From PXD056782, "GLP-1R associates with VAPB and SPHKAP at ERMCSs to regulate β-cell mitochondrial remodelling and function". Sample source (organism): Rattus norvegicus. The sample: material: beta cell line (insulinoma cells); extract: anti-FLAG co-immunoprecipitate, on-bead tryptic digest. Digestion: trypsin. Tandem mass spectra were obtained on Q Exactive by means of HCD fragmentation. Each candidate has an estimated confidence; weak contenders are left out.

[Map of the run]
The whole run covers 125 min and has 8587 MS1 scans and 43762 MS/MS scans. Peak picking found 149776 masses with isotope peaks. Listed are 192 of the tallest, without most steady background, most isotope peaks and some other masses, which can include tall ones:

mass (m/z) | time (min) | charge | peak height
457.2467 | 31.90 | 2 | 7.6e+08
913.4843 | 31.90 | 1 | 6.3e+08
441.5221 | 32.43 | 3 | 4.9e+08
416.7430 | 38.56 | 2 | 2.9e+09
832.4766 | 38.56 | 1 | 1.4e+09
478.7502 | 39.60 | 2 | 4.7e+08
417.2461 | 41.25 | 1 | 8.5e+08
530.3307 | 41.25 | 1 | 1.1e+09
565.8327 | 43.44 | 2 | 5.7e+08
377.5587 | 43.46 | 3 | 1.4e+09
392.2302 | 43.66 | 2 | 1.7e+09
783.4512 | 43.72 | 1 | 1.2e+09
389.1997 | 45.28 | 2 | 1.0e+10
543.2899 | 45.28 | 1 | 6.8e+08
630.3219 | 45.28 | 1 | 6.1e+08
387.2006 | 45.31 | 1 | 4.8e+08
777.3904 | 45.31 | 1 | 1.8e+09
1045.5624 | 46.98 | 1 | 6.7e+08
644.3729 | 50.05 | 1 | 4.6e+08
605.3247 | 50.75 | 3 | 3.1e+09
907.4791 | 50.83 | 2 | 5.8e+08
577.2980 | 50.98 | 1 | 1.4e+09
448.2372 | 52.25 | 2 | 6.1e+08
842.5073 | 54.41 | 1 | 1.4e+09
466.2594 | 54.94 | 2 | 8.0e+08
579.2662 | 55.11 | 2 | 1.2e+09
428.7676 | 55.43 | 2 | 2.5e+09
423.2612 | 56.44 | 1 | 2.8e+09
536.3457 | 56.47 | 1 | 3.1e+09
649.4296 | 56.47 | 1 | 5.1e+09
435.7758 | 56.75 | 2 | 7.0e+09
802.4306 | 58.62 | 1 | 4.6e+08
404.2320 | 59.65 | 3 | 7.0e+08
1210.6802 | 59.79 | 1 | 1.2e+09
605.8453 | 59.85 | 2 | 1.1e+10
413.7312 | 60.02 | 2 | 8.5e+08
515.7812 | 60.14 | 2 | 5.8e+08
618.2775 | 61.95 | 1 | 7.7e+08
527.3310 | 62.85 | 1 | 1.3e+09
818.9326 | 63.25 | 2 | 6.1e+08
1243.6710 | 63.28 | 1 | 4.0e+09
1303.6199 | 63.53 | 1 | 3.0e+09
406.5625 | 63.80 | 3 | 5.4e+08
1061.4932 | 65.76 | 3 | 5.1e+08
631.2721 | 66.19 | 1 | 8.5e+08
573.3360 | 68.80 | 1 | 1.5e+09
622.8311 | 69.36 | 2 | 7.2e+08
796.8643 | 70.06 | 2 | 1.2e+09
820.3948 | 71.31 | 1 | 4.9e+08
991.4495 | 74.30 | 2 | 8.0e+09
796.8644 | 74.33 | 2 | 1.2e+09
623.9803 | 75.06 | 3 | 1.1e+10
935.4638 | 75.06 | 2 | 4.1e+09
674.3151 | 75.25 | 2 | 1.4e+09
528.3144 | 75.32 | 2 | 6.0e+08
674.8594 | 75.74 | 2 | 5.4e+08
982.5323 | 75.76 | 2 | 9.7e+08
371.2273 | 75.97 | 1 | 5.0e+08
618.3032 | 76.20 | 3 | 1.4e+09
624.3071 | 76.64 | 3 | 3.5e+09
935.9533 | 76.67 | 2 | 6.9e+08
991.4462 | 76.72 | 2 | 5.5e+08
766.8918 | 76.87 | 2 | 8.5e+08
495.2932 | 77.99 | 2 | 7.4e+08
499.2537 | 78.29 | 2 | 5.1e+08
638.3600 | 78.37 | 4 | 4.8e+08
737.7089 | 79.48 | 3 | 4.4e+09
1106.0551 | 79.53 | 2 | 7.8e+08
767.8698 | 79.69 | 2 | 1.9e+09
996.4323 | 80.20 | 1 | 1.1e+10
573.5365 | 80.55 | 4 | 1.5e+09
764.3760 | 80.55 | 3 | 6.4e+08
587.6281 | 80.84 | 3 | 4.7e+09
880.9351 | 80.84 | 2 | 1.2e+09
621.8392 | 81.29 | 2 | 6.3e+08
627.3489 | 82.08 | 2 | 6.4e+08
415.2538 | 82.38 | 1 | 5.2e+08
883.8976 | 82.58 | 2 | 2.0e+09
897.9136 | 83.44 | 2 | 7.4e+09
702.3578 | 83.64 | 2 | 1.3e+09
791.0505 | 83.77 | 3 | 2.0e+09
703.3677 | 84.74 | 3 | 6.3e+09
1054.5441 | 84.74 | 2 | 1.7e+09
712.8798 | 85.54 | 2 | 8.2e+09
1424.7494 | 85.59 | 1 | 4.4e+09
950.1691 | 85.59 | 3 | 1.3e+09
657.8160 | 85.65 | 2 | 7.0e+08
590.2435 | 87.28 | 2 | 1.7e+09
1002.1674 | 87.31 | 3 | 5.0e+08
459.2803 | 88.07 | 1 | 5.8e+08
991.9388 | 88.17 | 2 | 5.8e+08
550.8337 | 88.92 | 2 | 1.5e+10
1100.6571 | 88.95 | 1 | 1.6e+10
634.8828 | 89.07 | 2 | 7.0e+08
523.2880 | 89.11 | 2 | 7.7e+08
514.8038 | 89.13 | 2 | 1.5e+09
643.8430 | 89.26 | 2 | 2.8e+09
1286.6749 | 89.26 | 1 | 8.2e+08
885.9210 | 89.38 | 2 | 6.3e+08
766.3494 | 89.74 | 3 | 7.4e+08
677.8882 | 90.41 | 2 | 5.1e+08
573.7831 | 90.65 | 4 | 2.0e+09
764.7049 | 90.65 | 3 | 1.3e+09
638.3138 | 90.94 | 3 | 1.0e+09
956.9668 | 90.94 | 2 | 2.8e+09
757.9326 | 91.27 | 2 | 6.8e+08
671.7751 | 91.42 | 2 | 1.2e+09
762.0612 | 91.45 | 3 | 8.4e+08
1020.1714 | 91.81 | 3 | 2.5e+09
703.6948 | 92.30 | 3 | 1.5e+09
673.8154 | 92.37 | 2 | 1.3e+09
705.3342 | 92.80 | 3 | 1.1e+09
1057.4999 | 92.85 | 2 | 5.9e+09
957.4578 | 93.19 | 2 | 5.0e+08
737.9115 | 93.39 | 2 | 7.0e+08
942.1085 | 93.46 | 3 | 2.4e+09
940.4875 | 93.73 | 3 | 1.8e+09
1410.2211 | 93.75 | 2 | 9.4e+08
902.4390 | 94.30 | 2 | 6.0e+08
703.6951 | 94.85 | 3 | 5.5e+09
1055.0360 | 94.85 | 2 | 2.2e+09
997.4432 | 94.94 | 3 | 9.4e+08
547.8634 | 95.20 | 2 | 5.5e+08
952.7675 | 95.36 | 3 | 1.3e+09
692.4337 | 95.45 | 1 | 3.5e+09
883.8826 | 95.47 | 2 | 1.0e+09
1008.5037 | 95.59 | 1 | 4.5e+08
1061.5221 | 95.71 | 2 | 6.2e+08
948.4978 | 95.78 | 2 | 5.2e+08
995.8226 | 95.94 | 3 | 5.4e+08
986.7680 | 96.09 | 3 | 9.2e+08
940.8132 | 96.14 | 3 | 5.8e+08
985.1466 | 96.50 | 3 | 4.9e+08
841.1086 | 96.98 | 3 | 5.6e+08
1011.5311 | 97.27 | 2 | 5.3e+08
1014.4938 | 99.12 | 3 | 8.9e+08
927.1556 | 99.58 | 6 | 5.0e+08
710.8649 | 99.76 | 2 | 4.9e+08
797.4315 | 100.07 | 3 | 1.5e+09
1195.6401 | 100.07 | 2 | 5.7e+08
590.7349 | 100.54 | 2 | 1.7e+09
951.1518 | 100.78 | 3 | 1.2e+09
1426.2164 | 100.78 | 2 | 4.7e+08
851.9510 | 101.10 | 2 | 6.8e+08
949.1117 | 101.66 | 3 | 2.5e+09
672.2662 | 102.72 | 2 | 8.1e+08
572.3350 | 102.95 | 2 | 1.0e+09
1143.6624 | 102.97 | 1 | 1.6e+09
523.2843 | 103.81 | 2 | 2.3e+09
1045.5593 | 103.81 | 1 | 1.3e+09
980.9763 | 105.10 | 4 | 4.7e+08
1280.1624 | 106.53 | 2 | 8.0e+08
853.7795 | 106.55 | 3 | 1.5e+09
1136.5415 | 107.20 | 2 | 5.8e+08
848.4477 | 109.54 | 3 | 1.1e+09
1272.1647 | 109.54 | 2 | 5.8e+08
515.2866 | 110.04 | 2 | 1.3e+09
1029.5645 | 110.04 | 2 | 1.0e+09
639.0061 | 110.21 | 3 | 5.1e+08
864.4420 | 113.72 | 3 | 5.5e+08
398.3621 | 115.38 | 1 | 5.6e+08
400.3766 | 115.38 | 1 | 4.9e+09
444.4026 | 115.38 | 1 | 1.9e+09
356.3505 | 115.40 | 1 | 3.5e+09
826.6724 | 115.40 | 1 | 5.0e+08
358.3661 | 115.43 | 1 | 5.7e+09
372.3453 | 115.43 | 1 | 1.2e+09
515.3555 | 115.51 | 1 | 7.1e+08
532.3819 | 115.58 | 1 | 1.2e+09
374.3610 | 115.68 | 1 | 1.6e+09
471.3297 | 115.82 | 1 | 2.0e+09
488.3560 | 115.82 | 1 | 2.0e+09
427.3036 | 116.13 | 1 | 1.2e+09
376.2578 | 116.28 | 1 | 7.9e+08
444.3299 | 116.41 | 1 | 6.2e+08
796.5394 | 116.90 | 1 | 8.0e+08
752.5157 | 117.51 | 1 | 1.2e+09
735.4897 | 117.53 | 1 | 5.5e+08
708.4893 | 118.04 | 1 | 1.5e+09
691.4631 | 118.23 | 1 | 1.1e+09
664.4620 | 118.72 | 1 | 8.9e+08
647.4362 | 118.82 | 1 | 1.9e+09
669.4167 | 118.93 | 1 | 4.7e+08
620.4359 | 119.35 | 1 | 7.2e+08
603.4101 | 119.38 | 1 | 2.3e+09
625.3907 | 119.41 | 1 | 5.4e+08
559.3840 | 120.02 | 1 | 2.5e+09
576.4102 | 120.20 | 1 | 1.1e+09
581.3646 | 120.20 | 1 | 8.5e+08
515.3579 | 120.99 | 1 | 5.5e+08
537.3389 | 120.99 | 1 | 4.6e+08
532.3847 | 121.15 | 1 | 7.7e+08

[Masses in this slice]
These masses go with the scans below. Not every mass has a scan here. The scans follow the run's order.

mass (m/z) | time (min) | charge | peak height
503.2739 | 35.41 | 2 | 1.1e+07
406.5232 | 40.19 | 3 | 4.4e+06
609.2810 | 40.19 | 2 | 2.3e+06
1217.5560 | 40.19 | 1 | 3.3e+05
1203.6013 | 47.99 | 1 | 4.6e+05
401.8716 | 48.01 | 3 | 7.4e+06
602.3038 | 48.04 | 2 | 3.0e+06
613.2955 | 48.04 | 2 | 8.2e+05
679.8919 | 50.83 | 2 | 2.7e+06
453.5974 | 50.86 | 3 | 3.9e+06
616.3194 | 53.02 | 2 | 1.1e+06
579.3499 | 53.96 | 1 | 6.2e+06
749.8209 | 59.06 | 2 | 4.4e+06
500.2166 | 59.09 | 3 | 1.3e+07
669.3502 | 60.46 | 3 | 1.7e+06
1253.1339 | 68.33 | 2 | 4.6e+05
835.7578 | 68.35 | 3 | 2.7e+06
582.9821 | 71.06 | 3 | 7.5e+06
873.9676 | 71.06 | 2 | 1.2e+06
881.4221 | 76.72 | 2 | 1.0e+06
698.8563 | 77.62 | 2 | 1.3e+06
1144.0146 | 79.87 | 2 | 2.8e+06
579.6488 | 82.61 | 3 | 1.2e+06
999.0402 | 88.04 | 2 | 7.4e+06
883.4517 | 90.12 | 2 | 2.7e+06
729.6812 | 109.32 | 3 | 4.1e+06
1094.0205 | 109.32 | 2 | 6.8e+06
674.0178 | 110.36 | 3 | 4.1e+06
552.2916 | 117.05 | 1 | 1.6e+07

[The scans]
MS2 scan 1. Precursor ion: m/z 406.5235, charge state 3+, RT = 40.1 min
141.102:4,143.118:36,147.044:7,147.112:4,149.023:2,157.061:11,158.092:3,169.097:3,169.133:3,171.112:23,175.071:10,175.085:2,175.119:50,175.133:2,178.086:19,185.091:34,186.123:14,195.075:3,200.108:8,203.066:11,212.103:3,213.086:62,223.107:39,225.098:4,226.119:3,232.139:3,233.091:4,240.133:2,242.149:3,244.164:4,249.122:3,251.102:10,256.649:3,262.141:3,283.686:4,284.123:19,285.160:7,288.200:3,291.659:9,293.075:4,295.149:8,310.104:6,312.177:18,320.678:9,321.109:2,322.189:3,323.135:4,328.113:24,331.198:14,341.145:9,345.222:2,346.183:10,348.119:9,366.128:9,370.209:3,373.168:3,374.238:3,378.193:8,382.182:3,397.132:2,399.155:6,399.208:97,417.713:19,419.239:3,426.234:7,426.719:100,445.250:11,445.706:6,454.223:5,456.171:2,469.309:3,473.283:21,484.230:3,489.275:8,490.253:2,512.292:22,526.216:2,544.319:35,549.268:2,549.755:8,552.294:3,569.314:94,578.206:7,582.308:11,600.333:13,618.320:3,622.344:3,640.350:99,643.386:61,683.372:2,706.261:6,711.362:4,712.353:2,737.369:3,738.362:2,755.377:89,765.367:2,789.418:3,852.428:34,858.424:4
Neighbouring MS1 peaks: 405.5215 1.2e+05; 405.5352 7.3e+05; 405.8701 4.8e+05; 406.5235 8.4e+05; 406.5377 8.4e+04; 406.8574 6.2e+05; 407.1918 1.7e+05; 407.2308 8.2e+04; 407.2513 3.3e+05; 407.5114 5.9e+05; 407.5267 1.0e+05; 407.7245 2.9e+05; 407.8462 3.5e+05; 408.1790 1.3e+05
Peptide candidates:
1) YSDPDAGLSHR: almost certain
Labelled peaks: 143.118 [GL-CO internal], 158.092 [y1-NH3], 171.112 [GL internal], 175.071 [SD-CO internal], 175.119 [y1], 185.091 [DP-CO internal], 200.108 [y3++], 203.066 [SD internal], 213.086 [DP internal], 223.107 [a2], 225.098 [SH internal], 233.091 [b2-H2O], 242.149 [AGL internal], 251.102 [b2], 256.649 [y4++], 284.123 [PDA internal], 285.160 [y5++], 295.149 [y2-NH3], 312.177 [y2], 320.678 [y6++], 328.113 [DPD internal], 341.145 [PDAG internal], 348.119 [b3-H2O], 366.128 [b3], 378.193 [y7++], 382.182 [y3-NH3], 399.208 [y3], 417.713 [y8-H2O++], 426.719 [y8++], 484.230 [y9++], 512.292 [y4], 569.314 [y5], 578.206 [b5], 622.344 [y6-H2O], 640.350 [y6], 706.261 [b7], 737.369 [y7-H2O], 755.377 [y7], 852.428 [y8]

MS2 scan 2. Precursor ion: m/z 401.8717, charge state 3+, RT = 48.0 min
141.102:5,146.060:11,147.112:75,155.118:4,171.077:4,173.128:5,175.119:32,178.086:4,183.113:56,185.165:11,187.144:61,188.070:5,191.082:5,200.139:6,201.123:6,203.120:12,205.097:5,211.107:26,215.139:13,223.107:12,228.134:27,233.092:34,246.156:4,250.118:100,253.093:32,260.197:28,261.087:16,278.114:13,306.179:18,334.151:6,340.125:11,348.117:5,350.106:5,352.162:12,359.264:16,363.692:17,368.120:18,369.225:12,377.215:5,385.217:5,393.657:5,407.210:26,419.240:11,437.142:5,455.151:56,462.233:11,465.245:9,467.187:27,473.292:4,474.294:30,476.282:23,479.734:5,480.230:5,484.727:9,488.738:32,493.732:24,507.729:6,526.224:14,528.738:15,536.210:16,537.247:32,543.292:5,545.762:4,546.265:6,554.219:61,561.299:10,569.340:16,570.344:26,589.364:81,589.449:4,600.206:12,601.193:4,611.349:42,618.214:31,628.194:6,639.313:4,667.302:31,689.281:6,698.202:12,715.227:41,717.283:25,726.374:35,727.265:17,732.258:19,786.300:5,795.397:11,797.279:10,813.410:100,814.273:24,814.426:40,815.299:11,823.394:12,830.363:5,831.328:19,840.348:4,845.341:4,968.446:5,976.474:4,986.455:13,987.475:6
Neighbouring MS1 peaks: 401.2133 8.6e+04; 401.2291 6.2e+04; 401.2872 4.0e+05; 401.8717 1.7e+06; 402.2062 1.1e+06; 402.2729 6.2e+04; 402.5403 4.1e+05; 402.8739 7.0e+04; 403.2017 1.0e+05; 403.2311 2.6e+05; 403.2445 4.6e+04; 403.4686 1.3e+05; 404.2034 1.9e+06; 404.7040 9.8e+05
Peptide candidates:
1) LNYSDHDVIK: almost certain
Labelled peaks: 147.112 [y1], 200.139 [a2], 211.107 [b2-NH3], 228.134 [b2], 260.197 [y2], 306.179 [y5++], 340.125 [SDH internal], 352.162 [HDV internal], 359.264 [y3], 363.692 [y6++], 368.120 [DHD internal], 407.210 [y7++], 455.151 [SDHD internal], 465.245 [HDVI internal], 467.187 [DHDV internal], 474.294 [y4], 479.734 [y8-H2O++], 480.230 [y8-NH3++], 488.738 [y8++], 537.247 [y9-NH3++], 545.762 [y9++], 546.265 [y9++ 13C], 611.349 [y5], 726.374 [y6], 795.397 [y7-H2O], 813.410 [y7], 845.341 [b7], 976.474 [y8]

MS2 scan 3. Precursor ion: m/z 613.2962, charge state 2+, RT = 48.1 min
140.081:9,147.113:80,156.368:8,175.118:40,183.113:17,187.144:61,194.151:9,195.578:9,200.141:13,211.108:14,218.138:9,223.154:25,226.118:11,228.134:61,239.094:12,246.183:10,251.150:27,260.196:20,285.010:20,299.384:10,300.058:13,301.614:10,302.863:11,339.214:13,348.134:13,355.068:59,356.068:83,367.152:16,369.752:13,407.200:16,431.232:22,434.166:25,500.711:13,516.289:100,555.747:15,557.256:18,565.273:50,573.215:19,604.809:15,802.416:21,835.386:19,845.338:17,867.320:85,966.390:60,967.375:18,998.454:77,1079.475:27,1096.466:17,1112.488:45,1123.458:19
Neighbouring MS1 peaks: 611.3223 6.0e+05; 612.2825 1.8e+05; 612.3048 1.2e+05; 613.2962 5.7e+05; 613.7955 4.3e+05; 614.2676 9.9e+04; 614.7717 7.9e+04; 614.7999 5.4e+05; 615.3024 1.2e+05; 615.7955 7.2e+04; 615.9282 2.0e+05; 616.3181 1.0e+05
Compared with scan 2, the neutral mass is about 21.98 Da heavier. Shared peaks include scan 2's b2, y1 and y2. Shifted by that mass: that scan's b7 to 867.320, y7 to 835.386, y8 to 998.454.
Peptide candidates:
1) LNYSDHDVIK with a sodium ion in place of a proton (+21.982 Da) (unlocalised): highly likely
Labelled peaks: 147.113 [y1], 200.141 [a2], 211.108 [b2-NH3], 228.134 [b2], 260.196 [y2], 434.166 [b7++], 835.386 [y7], 867.320 [b7], 966.390 [b8], 998.454 [y8], 1079.475 [b9], 1112.488 [y9]

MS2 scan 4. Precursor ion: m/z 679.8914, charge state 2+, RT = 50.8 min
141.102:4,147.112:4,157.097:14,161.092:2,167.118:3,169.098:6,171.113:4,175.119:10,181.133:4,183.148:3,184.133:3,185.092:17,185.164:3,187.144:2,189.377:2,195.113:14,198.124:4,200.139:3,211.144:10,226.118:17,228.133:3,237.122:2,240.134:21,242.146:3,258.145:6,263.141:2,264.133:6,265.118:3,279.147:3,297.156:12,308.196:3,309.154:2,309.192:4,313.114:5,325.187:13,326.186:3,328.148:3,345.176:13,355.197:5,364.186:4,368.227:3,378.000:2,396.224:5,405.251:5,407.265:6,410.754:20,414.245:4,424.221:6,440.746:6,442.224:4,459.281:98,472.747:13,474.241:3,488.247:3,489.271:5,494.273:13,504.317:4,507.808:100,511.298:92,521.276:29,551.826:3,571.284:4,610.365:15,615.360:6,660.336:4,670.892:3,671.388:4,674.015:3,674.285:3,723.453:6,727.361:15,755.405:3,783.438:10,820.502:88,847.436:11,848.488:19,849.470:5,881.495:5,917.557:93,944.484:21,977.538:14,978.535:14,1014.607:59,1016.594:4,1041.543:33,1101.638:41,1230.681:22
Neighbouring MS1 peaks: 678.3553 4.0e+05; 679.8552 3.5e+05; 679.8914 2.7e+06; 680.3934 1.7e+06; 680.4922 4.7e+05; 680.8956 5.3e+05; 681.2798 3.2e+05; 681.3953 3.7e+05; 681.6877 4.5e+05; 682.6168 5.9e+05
Peptide candidates:
1) KESPPPLVPPAAR: almost certain
Labelled peaks: 141.102 [PA-CO internal], 157.097 [SP-CO internal], 167.118 [PP-CO internal], 169.098 [PA internal], 175.119 [y1], 183.148 [PL-CO internal], 185.092 [SP internal], 195.113 [PP internal], 211.144 [PL internal], 240.134 [b2-H2O], 258.145 [b2], 308.196 [PPL internal], 328.148 [b3-NH3], 345.176 [b3], 405.251 [PPPL internal], 407.265 [PPLV internal], 410.754 [y8++], 414.245 [y4], 424.221 [b4-H2O], 442.224 [b4], 459.281 [y9++], 494.273 [y5-NH3], 504.317 [PPPLV internal], 507.808 [y10++], 511.298 [y5], 521.276 [b5-H2O], 610.365 [y6], 670.892 [precursor-H2O++], 671.388 [precursor-H2O++ 13C], 723.453 [y7], 820.502 [y8], 848.488 [b8], 917.557 [y9], 1014.607 [y10], 1101.638 [y11], 1230.681 [y12]

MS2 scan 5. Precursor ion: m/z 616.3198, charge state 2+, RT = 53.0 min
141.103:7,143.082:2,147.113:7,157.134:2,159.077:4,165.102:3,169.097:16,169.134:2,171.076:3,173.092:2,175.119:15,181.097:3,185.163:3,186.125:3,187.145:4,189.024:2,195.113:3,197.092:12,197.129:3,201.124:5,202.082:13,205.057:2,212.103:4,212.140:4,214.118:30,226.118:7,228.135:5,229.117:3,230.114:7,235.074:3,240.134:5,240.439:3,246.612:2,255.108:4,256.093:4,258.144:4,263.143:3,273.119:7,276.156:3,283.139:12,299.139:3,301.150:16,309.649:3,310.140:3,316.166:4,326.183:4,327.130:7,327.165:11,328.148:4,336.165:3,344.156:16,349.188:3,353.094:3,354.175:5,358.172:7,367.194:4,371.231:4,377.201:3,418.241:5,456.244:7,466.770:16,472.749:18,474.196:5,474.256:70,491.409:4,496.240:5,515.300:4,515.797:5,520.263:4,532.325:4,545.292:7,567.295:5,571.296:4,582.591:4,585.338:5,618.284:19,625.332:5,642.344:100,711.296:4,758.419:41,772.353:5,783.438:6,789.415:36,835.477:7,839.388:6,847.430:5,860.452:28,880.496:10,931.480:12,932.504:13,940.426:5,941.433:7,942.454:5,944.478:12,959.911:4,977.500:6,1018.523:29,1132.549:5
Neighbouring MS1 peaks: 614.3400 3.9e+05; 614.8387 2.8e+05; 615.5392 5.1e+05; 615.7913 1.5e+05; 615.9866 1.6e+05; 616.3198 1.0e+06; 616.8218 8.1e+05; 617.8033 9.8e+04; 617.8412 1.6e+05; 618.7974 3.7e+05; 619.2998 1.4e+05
Peptide candidates:
1) VNSAAFPAPTEK: more likely than not
Labelled peaks: 141.103 [PA-CO internal], 143.082 [AA internal], 147.113 [y1], 159.077 [SA internal], 169.097 [PA internal], 186.125 [a2], 197.092 [b2-NH3], 202.082 [NS internal], 212.103 [SAA-H2O internal], 214.118 [b2], 230.114 [SAA internal], 255.108 [NSA-H2O internal], 258.144 [y2-H2O], 273.119 [NSA internal], 276.156 [y2], 283.139 [b3-H2O], 301.150 [b3], 310.140 [PTE-H2O internal], 316.166 [AFP internal], 328.148 [PTE internal], 344.156 [NSAA internal], 354.175 [b4-H2O], 367.194 [PAPT internal], 377.201 [y3], 456.244 [y4-H2O], 474.256 [y4], 496.240 [PAPTE internal], 545.292 [y5], 642.344 [y6], 789.415 [y7], 860.452 [y8], 931.480 [y9], 1018.523 [y10]

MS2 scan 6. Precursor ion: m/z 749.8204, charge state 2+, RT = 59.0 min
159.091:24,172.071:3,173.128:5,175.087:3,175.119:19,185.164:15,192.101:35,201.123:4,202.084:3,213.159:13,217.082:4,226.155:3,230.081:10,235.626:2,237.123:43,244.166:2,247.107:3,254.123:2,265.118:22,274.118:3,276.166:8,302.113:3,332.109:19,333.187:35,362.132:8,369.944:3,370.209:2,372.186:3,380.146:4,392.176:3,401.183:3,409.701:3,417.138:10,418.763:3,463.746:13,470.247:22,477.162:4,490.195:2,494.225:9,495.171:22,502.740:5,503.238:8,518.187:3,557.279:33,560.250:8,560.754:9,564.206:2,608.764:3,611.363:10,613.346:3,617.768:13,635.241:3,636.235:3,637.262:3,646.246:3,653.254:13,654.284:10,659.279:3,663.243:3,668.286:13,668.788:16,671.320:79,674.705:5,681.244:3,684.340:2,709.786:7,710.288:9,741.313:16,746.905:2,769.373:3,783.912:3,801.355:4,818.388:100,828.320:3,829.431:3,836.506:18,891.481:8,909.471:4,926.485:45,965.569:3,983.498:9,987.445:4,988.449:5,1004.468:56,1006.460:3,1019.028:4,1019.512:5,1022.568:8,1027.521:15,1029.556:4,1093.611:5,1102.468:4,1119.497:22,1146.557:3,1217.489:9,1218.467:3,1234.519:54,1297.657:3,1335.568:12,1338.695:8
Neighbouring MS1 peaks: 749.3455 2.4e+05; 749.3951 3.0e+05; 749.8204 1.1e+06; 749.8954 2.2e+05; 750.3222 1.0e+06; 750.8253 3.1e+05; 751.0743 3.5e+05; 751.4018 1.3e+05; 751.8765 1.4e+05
Peptide candidates:
1) YTDDWFNSHGTR: almost certain
Labelled peaks: 159.091 [immonium W], 175.119 [y1], 217.082 [TD internal], 237.123 [a2], 247.107 [b2-H2O], 265.118 [b2], 274.118 [DW-CO internal], 276.166 [y2], 302.113 [DW internal], 332.109 [TDD internal], 333.187 [y3], 362.132 [b3-H2O], 380.146 [b3], 401.183 [y7-NH3++], 409.701 [y7++], 417.138 [DDW internal], 470.247 [y4], 477.162 [b4-H2O], 494.225 [y8-NH3++], 495.171 [b4], 502.740 [y8++], 518.187 [TDDW internal], 557.279 [y5], 560.250 [y9++], 560.754 [y9++ 13C], 564.206 [DDWF internal], 608.764 [y10-H2O++], 617.768 [y10++], 653.254 [a5], 659.279 [y11-H2O++], 663.243 [b5-H2O], 668.286 [y11++], 668.788 [y11++ 13C], 671.320 [y6], 681.244 [b5], 741.313 [precursor-NH3++], 801.355 [y7-NH3], 818.388 [y7], 828.320 [b6], 987.445 [y8-NH3], 1004.468 [y8], 1102.468 [y9-NH3], 1119.497 [y9], 1217.489 [y10-NH3], 1234.519 [y10], 1335.568 [y11]

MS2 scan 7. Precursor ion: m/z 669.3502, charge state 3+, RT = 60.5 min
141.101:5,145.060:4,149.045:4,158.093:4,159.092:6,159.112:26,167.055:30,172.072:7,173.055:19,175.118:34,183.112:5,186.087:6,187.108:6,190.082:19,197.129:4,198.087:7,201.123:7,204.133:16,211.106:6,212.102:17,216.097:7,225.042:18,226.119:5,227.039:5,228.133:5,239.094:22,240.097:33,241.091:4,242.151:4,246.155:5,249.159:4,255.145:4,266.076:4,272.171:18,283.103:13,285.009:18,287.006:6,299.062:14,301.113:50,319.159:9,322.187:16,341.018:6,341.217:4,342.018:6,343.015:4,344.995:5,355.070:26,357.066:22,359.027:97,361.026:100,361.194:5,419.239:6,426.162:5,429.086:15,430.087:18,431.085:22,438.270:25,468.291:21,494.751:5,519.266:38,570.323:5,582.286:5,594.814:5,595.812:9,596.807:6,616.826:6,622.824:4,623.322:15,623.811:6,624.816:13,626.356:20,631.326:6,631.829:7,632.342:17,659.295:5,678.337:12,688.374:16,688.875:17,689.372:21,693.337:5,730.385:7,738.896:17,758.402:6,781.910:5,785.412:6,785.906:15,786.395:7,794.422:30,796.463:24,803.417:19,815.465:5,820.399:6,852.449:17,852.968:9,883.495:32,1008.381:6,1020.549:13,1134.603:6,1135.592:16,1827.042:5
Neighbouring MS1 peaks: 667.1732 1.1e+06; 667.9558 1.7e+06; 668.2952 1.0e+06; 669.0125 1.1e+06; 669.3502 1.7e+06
Peptide candidates:
1) DGQVQTLQNHSGLSAPVPR picked at isotope +2: almost certain
Labelled peaks: 145.060 [a2], 158.093 [y1-NH3], 173.055 [b2], 175.118 [y1], 255.145 [y2-NH3], 272.171 [y2], 283.103 [b3-H2O], 301.113 [b3], 468.291 [y4], 622.824 [y12-H2O++], 623.322 [y12-NH3++], 626.356 [y6], 631.829 [y12++], 688.374 [y13++], 688.875 [y13++ 13C], 689.372 [y13++ 13C2], 730.385 [y14-NH3++], 738.896 [y14++], 796.463 [y8], 852.449 [y16++], 883.495 [y9], 1020.549 [y10], 1134.603 [y11]

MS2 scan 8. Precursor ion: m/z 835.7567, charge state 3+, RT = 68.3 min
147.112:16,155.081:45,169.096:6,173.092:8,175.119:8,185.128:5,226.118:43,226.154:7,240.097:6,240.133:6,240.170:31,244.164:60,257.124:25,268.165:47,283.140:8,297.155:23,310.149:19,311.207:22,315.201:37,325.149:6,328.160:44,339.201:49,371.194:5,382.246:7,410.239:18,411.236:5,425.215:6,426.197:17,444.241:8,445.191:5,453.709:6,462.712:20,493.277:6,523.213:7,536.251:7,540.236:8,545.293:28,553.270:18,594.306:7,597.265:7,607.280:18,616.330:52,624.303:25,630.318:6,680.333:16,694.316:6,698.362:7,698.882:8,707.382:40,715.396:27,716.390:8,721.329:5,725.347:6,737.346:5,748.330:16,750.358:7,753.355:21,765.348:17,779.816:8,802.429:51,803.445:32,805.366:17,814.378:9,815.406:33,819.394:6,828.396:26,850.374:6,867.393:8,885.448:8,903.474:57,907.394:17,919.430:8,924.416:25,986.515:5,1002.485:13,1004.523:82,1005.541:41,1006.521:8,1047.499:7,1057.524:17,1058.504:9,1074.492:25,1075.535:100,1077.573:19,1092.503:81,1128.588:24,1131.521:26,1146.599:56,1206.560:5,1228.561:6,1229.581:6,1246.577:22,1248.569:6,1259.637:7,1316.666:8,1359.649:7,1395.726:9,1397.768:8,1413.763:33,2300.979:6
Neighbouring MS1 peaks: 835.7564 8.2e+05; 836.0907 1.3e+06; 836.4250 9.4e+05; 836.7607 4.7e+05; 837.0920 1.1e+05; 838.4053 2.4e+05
Peptide candidates:
1) QGAAPQAENGPAPGLAATTSVATEAPK: almost certain
Labelled peaks: 147.112 [y1], 155.081 [GP internal], 169.096 [AP internal], 173.092 [AT internal], 185.128 [LA internal], 226.118 [PQ internal], 226.154 [y2-H2O], 240.097 [b3-NH3], 240.133 [AAP internal], 244.164 [y2], 257.124 [b3], 268.165 [PGL internal], 297.155 [APQ internal], 310.149 [b4-H2O], 315.201 [y3], 328.160 [b4], 339.201 [APGL internal], 410.239 [PGLAA internal], 425.215 [b5], 426.197 [PQAE internal], 444.241 [y4], 536.251 [b6-NH3], 540.236 [PQAEN internal], 545.293 [y5], 553.270 [b6], 597.265 [PQAENG internal], 607.280 [b7-NH3], 616.330 [y6], 624.303 [b7], 698.362 [y7-NH3], 707.382 [y15++], 715.396 [y7], 753.355 [b8], 802.429 [y8], 850.374 [b9-NH3], 867.393 [b9], 903.474 [y9], 907.394 [b10-NH3], 924.416 [b10], 986.515 [y10-H2O], 1004.523 [y10], 1074.492 [b12-H2O], 1092.503 [b12], 1128.588 [y12-H2O], 1146.599 [y12], 1228.561 [b14-H2O], 1246.577 [b14], 1359.649 [b15], 1413.763 [y15]

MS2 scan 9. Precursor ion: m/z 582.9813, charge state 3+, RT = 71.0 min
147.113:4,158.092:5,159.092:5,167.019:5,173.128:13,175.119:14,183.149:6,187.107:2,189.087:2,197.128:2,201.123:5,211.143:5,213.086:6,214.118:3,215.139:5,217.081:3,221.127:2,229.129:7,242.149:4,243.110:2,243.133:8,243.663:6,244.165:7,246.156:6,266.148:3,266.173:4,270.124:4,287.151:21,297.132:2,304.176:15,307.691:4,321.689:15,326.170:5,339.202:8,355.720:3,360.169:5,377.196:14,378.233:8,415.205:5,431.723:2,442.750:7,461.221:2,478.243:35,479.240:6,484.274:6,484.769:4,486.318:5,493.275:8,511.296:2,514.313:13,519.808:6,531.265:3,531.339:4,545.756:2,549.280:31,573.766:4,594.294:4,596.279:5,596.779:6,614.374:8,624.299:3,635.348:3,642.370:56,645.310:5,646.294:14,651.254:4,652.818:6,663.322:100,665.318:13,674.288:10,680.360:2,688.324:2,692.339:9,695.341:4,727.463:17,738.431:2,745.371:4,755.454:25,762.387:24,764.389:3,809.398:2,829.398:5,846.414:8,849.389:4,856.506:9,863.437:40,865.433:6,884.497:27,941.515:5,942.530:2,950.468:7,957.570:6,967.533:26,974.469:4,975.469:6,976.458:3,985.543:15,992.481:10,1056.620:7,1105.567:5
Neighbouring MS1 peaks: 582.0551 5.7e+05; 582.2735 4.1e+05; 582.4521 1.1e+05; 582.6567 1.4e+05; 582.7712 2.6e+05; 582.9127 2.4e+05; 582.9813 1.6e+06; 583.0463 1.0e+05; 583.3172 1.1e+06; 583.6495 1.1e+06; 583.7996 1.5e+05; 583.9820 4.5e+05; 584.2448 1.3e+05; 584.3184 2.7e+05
Peptide candidates:
1) FRPLQLETVNATMAR: almost certain
Labelled peaks: 158.092 [y1-NH3], 173.128 [TV-CO internal], 175.119 [y1], 183.149 [PL-CO internal], 201.123 [TV internal], 211.143 [PL internal], 214.118 [VN internal], 215.139 [LE-CO internal], 229.129 [y2-NH3], 242.149 [LQ internal], 243.133 [LE internal], 246.156 [y2], 287.151 [b2-NH3], 304.176 [b2], 321.689 [b5++], 339.202 [PLQ internal], 360.169 [y3-NH3], 377.196 [y3], 378.233 [b6++], 442.750 [b7++], 461.221 [y4-NH3], 478.243 [y4], 484.274 [b8-H2O++], 486.318 [a4], 493.275 [b8++], 514.313 [b4], 531.265 [y5-H2O], 549.280 [y5], 614.374 [a5], 635.348 [b11++], 642.370 [b5], 645.310 [y6-H2O], 646.294 [y6-NH3], 663.322 [y6], 727.463 [a6], 738.431 [b6-NH3], 745.371 [y7-NH3], 755.454 [b6], 762.387 [y7], 846.414 [y8-NH3], 856.506 [a7], 863.437 [y8], 884.497 [b7], 967.533 [b8-H2O], 974.469 [y9-H2O], 985.543 [b8], 992.481 [y9], 1105.567 [y10]

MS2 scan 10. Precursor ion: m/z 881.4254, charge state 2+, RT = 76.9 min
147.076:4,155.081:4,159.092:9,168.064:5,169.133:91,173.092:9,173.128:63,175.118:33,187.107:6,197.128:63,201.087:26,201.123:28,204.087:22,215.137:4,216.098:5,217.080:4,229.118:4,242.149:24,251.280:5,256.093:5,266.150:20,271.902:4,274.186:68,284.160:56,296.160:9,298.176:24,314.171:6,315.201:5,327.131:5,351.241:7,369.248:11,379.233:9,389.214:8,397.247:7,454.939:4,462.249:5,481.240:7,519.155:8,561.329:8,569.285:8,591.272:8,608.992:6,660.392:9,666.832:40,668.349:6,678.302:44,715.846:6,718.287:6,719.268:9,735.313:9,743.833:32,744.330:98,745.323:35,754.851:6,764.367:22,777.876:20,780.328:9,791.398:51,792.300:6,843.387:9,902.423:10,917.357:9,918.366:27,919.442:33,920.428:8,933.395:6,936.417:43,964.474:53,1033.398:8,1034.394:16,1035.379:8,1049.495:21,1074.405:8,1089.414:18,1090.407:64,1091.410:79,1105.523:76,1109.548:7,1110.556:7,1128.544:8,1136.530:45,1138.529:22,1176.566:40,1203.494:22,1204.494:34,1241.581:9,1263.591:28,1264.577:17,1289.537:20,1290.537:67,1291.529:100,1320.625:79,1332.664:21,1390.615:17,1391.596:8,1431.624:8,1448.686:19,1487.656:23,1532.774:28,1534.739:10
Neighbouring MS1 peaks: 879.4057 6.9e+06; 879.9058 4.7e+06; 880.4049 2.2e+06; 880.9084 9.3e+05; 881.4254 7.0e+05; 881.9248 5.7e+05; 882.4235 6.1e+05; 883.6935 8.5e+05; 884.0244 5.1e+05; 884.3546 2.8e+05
Peptide candidates:
1) EALQGSAWQLSSDDVR: almost certain
Labelled peaks: 159.092 [immonium W], 173.092 [a2], 175.118 [y1], 201.087 [b2], 216.098 [GSA internal], 274.186 [y2], 296.160 [b3-H2O], 314.171 [b3], 389.214 [y3], 481.240 [b5-H2O], 591.272 [y5], 678.302 [y6], 715.846 [y13-H2O++], 791.398 [y7], 843.387 [b8], 902.423 [y8-NH3], 919.442 [y8], 1105.523 [y9], 1176.566 [y10], 1241.581 [b12-NH3], 1263.591 [y11], 1320.625 [y12], 1431.624 [y13-NH3], 1448.686 [y13]

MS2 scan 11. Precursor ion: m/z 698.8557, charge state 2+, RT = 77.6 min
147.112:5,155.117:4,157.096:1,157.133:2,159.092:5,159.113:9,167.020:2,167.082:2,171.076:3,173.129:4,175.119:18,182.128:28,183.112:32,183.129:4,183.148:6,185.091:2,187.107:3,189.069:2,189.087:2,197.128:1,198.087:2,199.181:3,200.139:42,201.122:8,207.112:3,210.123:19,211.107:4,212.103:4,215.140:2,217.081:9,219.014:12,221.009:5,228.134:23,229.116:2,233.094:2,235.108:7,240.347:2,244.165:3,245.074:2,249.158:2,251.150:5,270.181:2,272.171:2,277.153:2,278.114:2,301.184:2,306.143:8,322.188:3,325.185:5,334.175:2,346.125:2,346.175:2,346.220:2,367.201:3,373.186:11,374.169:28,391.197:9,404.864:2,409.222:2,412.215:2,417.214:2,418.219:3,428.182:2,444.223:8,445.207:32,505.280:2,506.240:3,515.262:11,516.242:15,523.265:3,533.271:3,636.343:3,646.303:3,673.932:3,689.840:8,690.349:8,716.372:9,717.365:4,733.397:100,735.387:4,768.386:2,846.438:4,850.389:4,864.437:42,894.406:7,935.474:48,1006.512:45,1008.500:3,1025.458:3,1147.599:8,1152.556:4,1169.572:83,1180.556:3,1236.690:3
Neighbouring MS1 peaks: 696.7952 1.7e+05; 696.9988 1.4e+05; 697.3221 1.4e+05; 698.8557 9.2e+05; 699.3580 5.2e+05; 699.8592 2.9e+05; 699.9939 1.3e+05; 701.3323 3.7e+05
Peptide candidates:
1) QVYAAMPINSFR: almost certain
Labelled peaks: 175.119 [y1], 200.139 [a2], 207.112 [YA-CO internal], 210.123 [b2-H2O], 211.107 [b2-NH3], 228.134 [b2], 235.108 [YA internal], 306.143 [YAA internal], 322.188 [y2], 325.185 [PIN internal], 334.175 [VYA internal], 367.201 [y6++], 373.186 [b3-H2O], 374.169 [b3-NH3], 391.197 [b3], 409.222 [y3], 412.215 [PINS internal], 444.223 [b4-H2O], 445.207 [b4-NH3], 505.280 [a5], 506.240 [y4-NH3], 515.262 [b5-H2O], 516.242 [b5-NH3], 523.265 [y4], 533.271 [b5], 636.343 [y5], 646.303 [b6-H2O], 716.372 [y6-NH3], 733.397 [y6], 864.437 [y7], 935.474 [y8], 1006.512 [y9], 1152.556 [y10-NH3], 1169.572 [y10]

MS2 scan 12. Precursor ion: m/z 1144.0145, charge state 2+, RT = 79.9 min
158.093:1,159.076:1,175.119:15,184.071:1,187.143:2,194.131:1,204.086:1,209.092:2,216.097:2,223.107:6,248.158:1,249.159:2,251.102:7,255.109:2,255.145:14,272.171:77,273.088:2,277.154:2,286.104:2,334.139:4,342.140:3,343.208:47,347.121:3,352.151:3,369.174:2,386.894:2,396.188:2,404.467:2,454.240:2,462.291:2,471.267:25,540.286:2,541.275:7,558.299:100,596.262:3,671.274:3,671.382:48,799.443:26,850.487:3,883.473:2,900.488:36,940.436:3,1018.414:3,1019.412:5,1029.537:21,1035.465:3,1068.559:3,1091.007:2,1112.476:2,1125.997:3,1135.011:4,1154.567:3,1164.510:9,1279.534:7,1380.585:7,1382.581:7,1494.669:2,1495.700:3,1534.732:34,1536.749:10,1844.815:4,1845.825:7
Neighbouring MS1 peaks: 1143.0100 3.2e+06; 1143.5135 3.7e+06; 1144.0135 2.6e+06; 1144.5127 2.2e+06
Peptide candidates:
1) GTNCVTSYLTDCETQLSQAPR: highly likely
Labelled peaks: 158.093 [y1-NH3], 159.076 [b2], 175.119 [y1], 216.097 [TN internal], 223.107 [SY-CO internal], 249.159 [YL-CO internal], 251.102 [SY internal], 255.109 [b3-H2O], 255.145 [y2-NH3], 272.171 [y2], 277.154 [YL internal], 334.139 [TSY-H2O internal], 343.208 [y3], 352.151 [TSY internal], 454.240 [y4-NH3], 471.267 [y4], 540.286 [y5-H2O], 541.275 [y5-NH3], 558.299 [y5], 671.382 [y6], 799.443 [y7], 900.488 [y8], 1029.537 [y9], 1135.011 [precursor-H2O++]

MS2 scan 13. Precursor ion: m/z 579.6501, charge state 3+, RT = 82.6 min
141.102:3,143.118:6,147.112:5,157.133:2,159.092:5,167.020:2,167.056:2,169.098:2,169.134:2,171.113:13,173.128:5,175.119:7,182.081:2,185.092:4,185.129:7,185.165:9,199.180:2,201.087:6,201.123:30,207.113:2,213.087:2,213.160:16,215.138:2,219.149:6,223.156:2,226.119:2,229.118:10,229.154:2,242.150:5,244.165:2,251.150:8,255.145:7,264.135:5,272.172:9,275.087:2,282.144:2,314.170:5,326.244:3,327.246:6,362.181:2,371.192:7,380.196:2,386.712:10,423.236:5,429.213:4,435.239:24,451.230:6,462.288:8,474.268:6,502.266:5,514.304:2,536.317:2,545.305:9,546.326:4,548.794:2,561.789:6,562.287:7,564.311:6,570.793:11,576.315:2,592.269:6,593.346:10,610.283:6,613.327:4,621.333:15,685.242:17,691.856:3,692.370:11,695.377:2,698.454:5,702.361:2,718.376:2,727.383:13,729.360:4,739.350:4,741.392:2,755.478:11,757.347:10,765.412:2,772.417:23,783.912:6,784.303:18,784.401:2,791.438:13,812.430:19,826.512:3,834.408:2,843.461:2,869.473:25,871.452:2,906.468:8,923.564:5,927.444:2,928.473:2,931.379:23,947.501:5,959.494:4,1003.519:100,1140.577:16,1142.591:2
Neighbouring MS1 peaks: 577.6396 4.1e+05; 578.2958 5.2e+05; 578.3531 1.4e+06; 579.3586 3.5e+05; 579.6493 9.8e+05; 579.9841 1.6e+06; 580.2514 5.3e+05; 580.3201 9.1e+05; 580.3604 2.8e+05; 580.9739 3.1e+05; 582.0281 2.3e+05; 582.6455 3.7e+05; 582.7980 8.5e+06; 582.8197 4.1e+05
Peptide candidates:
1) IGLAELHPDVFATTPR: almost certain
Labelled peaks: 143.118 [a2], 171.113 [b2], 175.119 [y1], 242.150 [GLA internal], 255.145 [y2-NH3], 272.172 [y2], 314.170 [LAE internal], 362.181 [ELH-H2O internal], 371.192 [GLAE internal], 380.196 [ELH internal], 451.230 [AELH internal], 474.268 [y4], 502.266 [y9++], 545.305 [y5], 561.789 [y10-H2O++], 562.287 [y10-H2O++ 13C], 570.793 [y10++], 691.856 [y12++], 692.370 [y6], 718.376 [y13-H2O++], 727.383 [y13++], 783.912 [y14++], 791.438 [y7], 812.430 [y15++], 906.468 [y8], 1003.519 [y9], 1140.577 [y10]

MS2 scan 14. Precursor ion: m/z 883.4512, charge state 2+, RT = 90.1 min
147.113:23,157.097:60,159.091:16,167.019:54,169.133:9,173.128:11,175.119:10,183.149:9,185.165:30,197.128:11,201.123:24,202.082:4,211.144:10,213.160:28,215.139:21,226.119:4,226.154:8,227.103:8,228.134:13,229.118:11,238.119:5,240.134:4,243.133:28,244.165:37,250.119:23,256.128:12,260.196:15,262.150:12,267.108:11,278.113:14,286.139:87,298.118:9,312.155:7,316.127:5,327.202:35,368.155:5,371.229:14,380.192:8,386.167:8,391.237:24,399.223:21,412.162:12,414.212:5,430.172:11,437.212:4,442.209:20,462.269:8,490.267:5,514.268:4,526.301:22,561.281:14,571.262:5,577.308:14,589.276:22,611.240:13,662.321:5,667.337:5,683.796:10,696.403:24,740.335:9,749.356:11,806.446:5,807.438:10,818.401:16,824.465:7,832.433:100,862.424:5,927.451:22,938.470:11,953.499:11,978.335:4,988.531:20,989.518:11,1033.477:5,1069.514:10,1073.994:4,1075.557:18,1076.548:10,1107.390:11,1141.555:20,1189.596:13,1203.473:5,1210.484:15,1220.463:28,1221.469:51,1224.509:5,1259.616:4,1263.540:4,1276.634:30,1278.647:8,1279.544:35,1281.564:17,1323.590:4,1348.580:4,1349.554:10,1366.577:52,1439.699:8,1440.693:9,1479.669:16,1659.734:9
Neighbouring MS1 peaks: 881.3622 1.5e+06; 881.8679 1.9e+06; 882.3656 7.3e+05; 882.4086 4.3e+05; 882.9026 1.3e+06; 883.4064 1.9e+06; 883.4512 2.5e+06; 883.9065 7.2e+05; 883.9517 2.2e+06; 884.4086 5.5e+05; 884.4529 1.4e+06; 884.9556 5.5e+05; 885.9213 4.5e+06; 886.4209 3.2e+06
Peptide candidates:
1) VLNYSNSGVPSAWFPK: almost certain
Labelled peaks: 147.113 [y1], 159.091 [immonium W], 185.165 [a2], 213.160 [b2], 226.154 [y2-H2O], 238.119 [PSA-H2O internal], 244.165 [y2], 256.128 [PSA internal], 327.202 [b3], 391.237 [y3], 442.209 [PSAW internal], 462.269 [a4], 490.267 [b4], 577.308 [b5], 589.276 [PSAWF internal], 832.433 [y7], 988.531 [y9], 1075.557 [y10], 1189.596 [b12], 1259.616 [y12-NH3], 1276.634 [y12], 1439.699 [y13], 1440.693 [y13 13C]

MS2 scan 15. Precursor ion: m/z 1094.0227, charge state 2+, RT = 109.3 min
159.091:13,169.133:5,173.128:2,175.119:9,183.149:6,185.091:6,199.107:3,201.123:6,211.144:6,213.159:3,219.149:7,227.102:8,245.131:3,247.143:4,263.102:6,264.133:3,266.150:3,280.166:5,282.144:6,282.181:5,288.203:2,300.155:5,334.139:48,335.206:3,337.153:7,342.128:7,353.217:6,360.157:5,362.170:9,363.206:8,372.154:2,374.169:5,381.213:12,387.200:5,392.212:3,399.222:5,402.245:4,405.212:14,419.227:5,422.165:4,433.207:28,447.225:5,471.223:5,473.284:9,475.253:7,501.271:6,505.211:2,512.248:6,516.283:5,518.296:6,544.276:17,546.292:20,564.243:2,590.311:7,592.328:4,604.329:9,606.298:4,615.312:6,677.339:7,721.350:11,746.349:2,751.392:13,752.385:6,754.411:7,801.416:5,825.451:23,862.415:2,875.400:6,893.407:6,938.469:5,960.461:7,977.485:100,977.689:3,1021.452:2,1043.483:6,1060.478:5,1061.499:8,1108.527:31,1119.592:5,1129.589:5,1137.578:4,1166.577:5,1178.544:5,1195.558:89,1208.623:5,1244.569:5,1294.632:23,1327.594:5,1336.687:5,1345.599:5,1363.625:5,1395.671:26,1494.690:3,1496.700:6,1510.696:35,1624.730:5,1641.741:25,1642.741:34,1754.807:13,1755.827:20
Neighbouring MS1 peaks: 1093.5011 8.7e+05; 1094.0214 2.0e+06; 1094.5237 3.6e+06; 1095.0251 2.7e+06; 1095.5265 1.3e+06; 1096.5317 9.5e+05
Peptide candidates:
1) ADFVLMDTVSMPEFMANLR: almost certain
Labelled peaks: 173.128 [TV-CO internal], 175.119 [y1], 199.107 [PE-CO internal], 201.123 [TV internal], 213.159 [VL internal], 219.149 [FV-CO internal], 227.102 [PE internal], 245.131 [LM internal], 247.143 [FV internal], 263.102 [DF internal], 288.203 [y2], 334.139 [b3], 360.157 [LMD internal], 362.170 [DFV internal], 374.169 [PEF internal], 402.245 [y3], 405.212 [a4], 433.207 [b4], 473.284 [y4], 475.253 [DFVL internal], 505.211 [MPEF internal], 518.296 [a5], 546.292 [b5], 604.329 [y5], 677.339 [b6], 751.392 [y6], 862.415 [y7-H2O], 875.400 [b8-H2O], 893.407 [b8], 960.461 [y8-NH3], 977.485 [y8], 1061.499 [b10-H2O], 1108.527 [y9], 1195.558 [y10], 1294.632 [y11], 1395.671 [y12], 1510.696 [y13], 1641.741 [y14], 1642.741 [y14 13C]

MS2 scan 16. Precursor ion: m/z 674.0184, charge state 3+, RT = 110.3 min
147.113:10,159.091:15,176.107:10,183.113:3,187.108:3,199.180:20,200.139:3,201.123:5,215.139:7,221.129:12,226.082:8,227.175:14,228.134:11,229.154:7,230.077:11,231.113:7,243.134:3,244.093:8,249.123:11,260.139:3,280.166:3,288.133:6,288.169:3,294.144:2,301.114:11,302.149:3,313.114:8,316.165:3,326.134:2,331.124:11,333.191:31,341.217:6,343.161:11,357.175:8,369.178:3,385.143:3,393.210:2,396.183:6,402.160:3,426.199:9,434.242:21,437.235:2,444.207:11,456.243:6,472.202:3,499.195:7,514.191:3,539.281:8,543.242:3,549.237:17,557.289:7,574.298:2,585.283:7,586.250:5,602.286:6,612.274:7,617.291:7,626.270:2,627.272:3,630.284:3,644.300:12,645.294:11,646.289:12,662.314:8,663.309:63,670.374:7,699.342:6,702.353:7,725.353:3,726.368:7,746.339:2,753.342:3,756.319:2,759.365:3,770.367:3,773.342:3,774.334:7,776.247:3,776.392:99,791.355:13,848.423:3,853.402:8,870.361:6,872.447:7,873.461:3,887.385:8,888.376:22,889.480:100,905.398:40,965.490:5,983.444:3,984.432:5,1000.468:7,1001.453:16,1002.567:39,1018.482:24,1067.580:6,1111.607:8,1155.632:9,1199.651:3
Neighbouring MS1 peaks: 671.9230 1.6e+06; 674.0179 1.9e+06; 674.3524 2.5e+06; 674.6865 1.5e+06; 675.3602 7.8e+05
Peptide candidates:
1) FTANDLENLLLLNDTWK: almost certain
Labelled peaks: 147.113 [y1], 159.091 [immonium W], 199.180 [LL-CO internal], 200.139 [NL-CO internal], 215.139 [LE-CO internal], 221.129 [a2], 226.082 [EN-H2O internal], 227.175 [LL internal], 228.134 [NL internal], 230.077 [ND internal], 231.113 [b2-H2O], 243.134 [LE internal], 244.093 [EN internal], 249.123 [b2], 260.139 [TW-CO internal], 288.133 [TW internal], 301.114 [AND internal], 302.149 [b3-H2O], 313.114 [NDT-H2O internal], 316.165 [y2-NH3], 331.124 [NDT internal], 333.191 [y2], 341.217 [NLL internal], 343.161 [NDL internal], 357.175 [LEN internal], 402.160 [TAND internal], 434.242 [y3], 444.207 [LNDT internal], 456.243 [LLND internal], 472.202 [NDLE internal], 644.300 [b6-H2O], 662.314 [b6], 663.309 [y5], 759.365 [y6-NH3], 773.342 [b7-H2O], 774.334 [b7-NH3], 776.392 [y6], 791.355 [b7], 872.447 [y7-NH3], 887.385 [b8-H2O], 888.376 [b8-NH3], 889.480 [y7], 905.398 [b8], 1000.468 [b9-H2O], 1001.453 [b9-NH3], 1002.567 [y8], 1018.482 [b9]

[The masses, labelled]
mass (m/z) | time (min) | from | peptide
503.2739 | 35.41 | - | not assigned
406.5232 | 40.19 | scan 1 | YSDPDAGLSHR
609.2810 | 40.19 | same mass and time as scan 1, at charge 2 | YSDPDAGLSHR
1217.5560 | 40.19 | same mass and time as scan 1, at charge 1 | YSDPDAGLSHR
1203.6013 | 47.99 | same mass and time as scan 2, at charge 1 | LNYSDHDVIK
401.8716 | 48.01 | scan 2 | LNYSDHDVIK
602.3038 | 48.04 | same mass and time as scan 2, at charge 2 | LNYSDHDVIK
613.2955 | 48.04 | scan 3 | LNYSDHDVIK with a sodium ion in place of a proton (+21.982 Da) (unlocalised)
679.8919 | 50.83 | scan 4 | KESPPPLVPPAAR
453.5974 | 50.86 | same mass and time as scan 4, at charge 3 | KESPPPLVPPAAR
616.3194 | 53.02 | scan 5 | VNSAAFPAPTEK (uncertain)
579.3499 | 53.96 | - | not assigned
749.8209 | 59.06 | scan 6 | YTDDWFNSHGTR
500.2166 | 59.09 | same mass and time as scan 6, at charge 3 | YTDDWFNSHGTR
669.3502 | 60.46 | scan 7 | DGQVQTLQNHSGLSAPVPR picked at isotope +2
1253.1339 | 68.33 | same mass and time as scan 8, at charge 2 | QGAAPQAENGPAPGLAATTSVATEAPK
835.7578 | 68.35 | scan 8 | QGAAPQAENGPAPGLAATTSVATEAPK
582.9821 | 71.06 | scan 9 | FRPLQLETVNATMAR
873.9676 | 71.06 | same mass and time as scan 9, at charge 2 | FRPLQLETVNATMAR
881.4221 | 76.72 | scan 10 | EALQGSAWQLSSDDVR
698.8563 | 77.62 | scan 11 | QVYAAMPINSFR
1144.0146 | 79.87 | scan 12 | GTNCVTSYLTDCETQLSQAPR
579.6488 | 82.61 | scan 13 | IGLAELHPDVFATTPR
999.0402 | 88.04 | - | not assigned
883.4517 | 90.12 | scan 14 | VLNYSNSGVPSAWFPK
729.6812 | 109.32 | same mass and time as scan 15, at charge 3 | ADFVLMDTVSMPEFMANLR
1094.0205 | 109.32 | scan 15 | ADFVLMDTVSMPEFMANLR
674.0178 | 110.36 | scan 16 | FTANDLENLLLLNDTWK
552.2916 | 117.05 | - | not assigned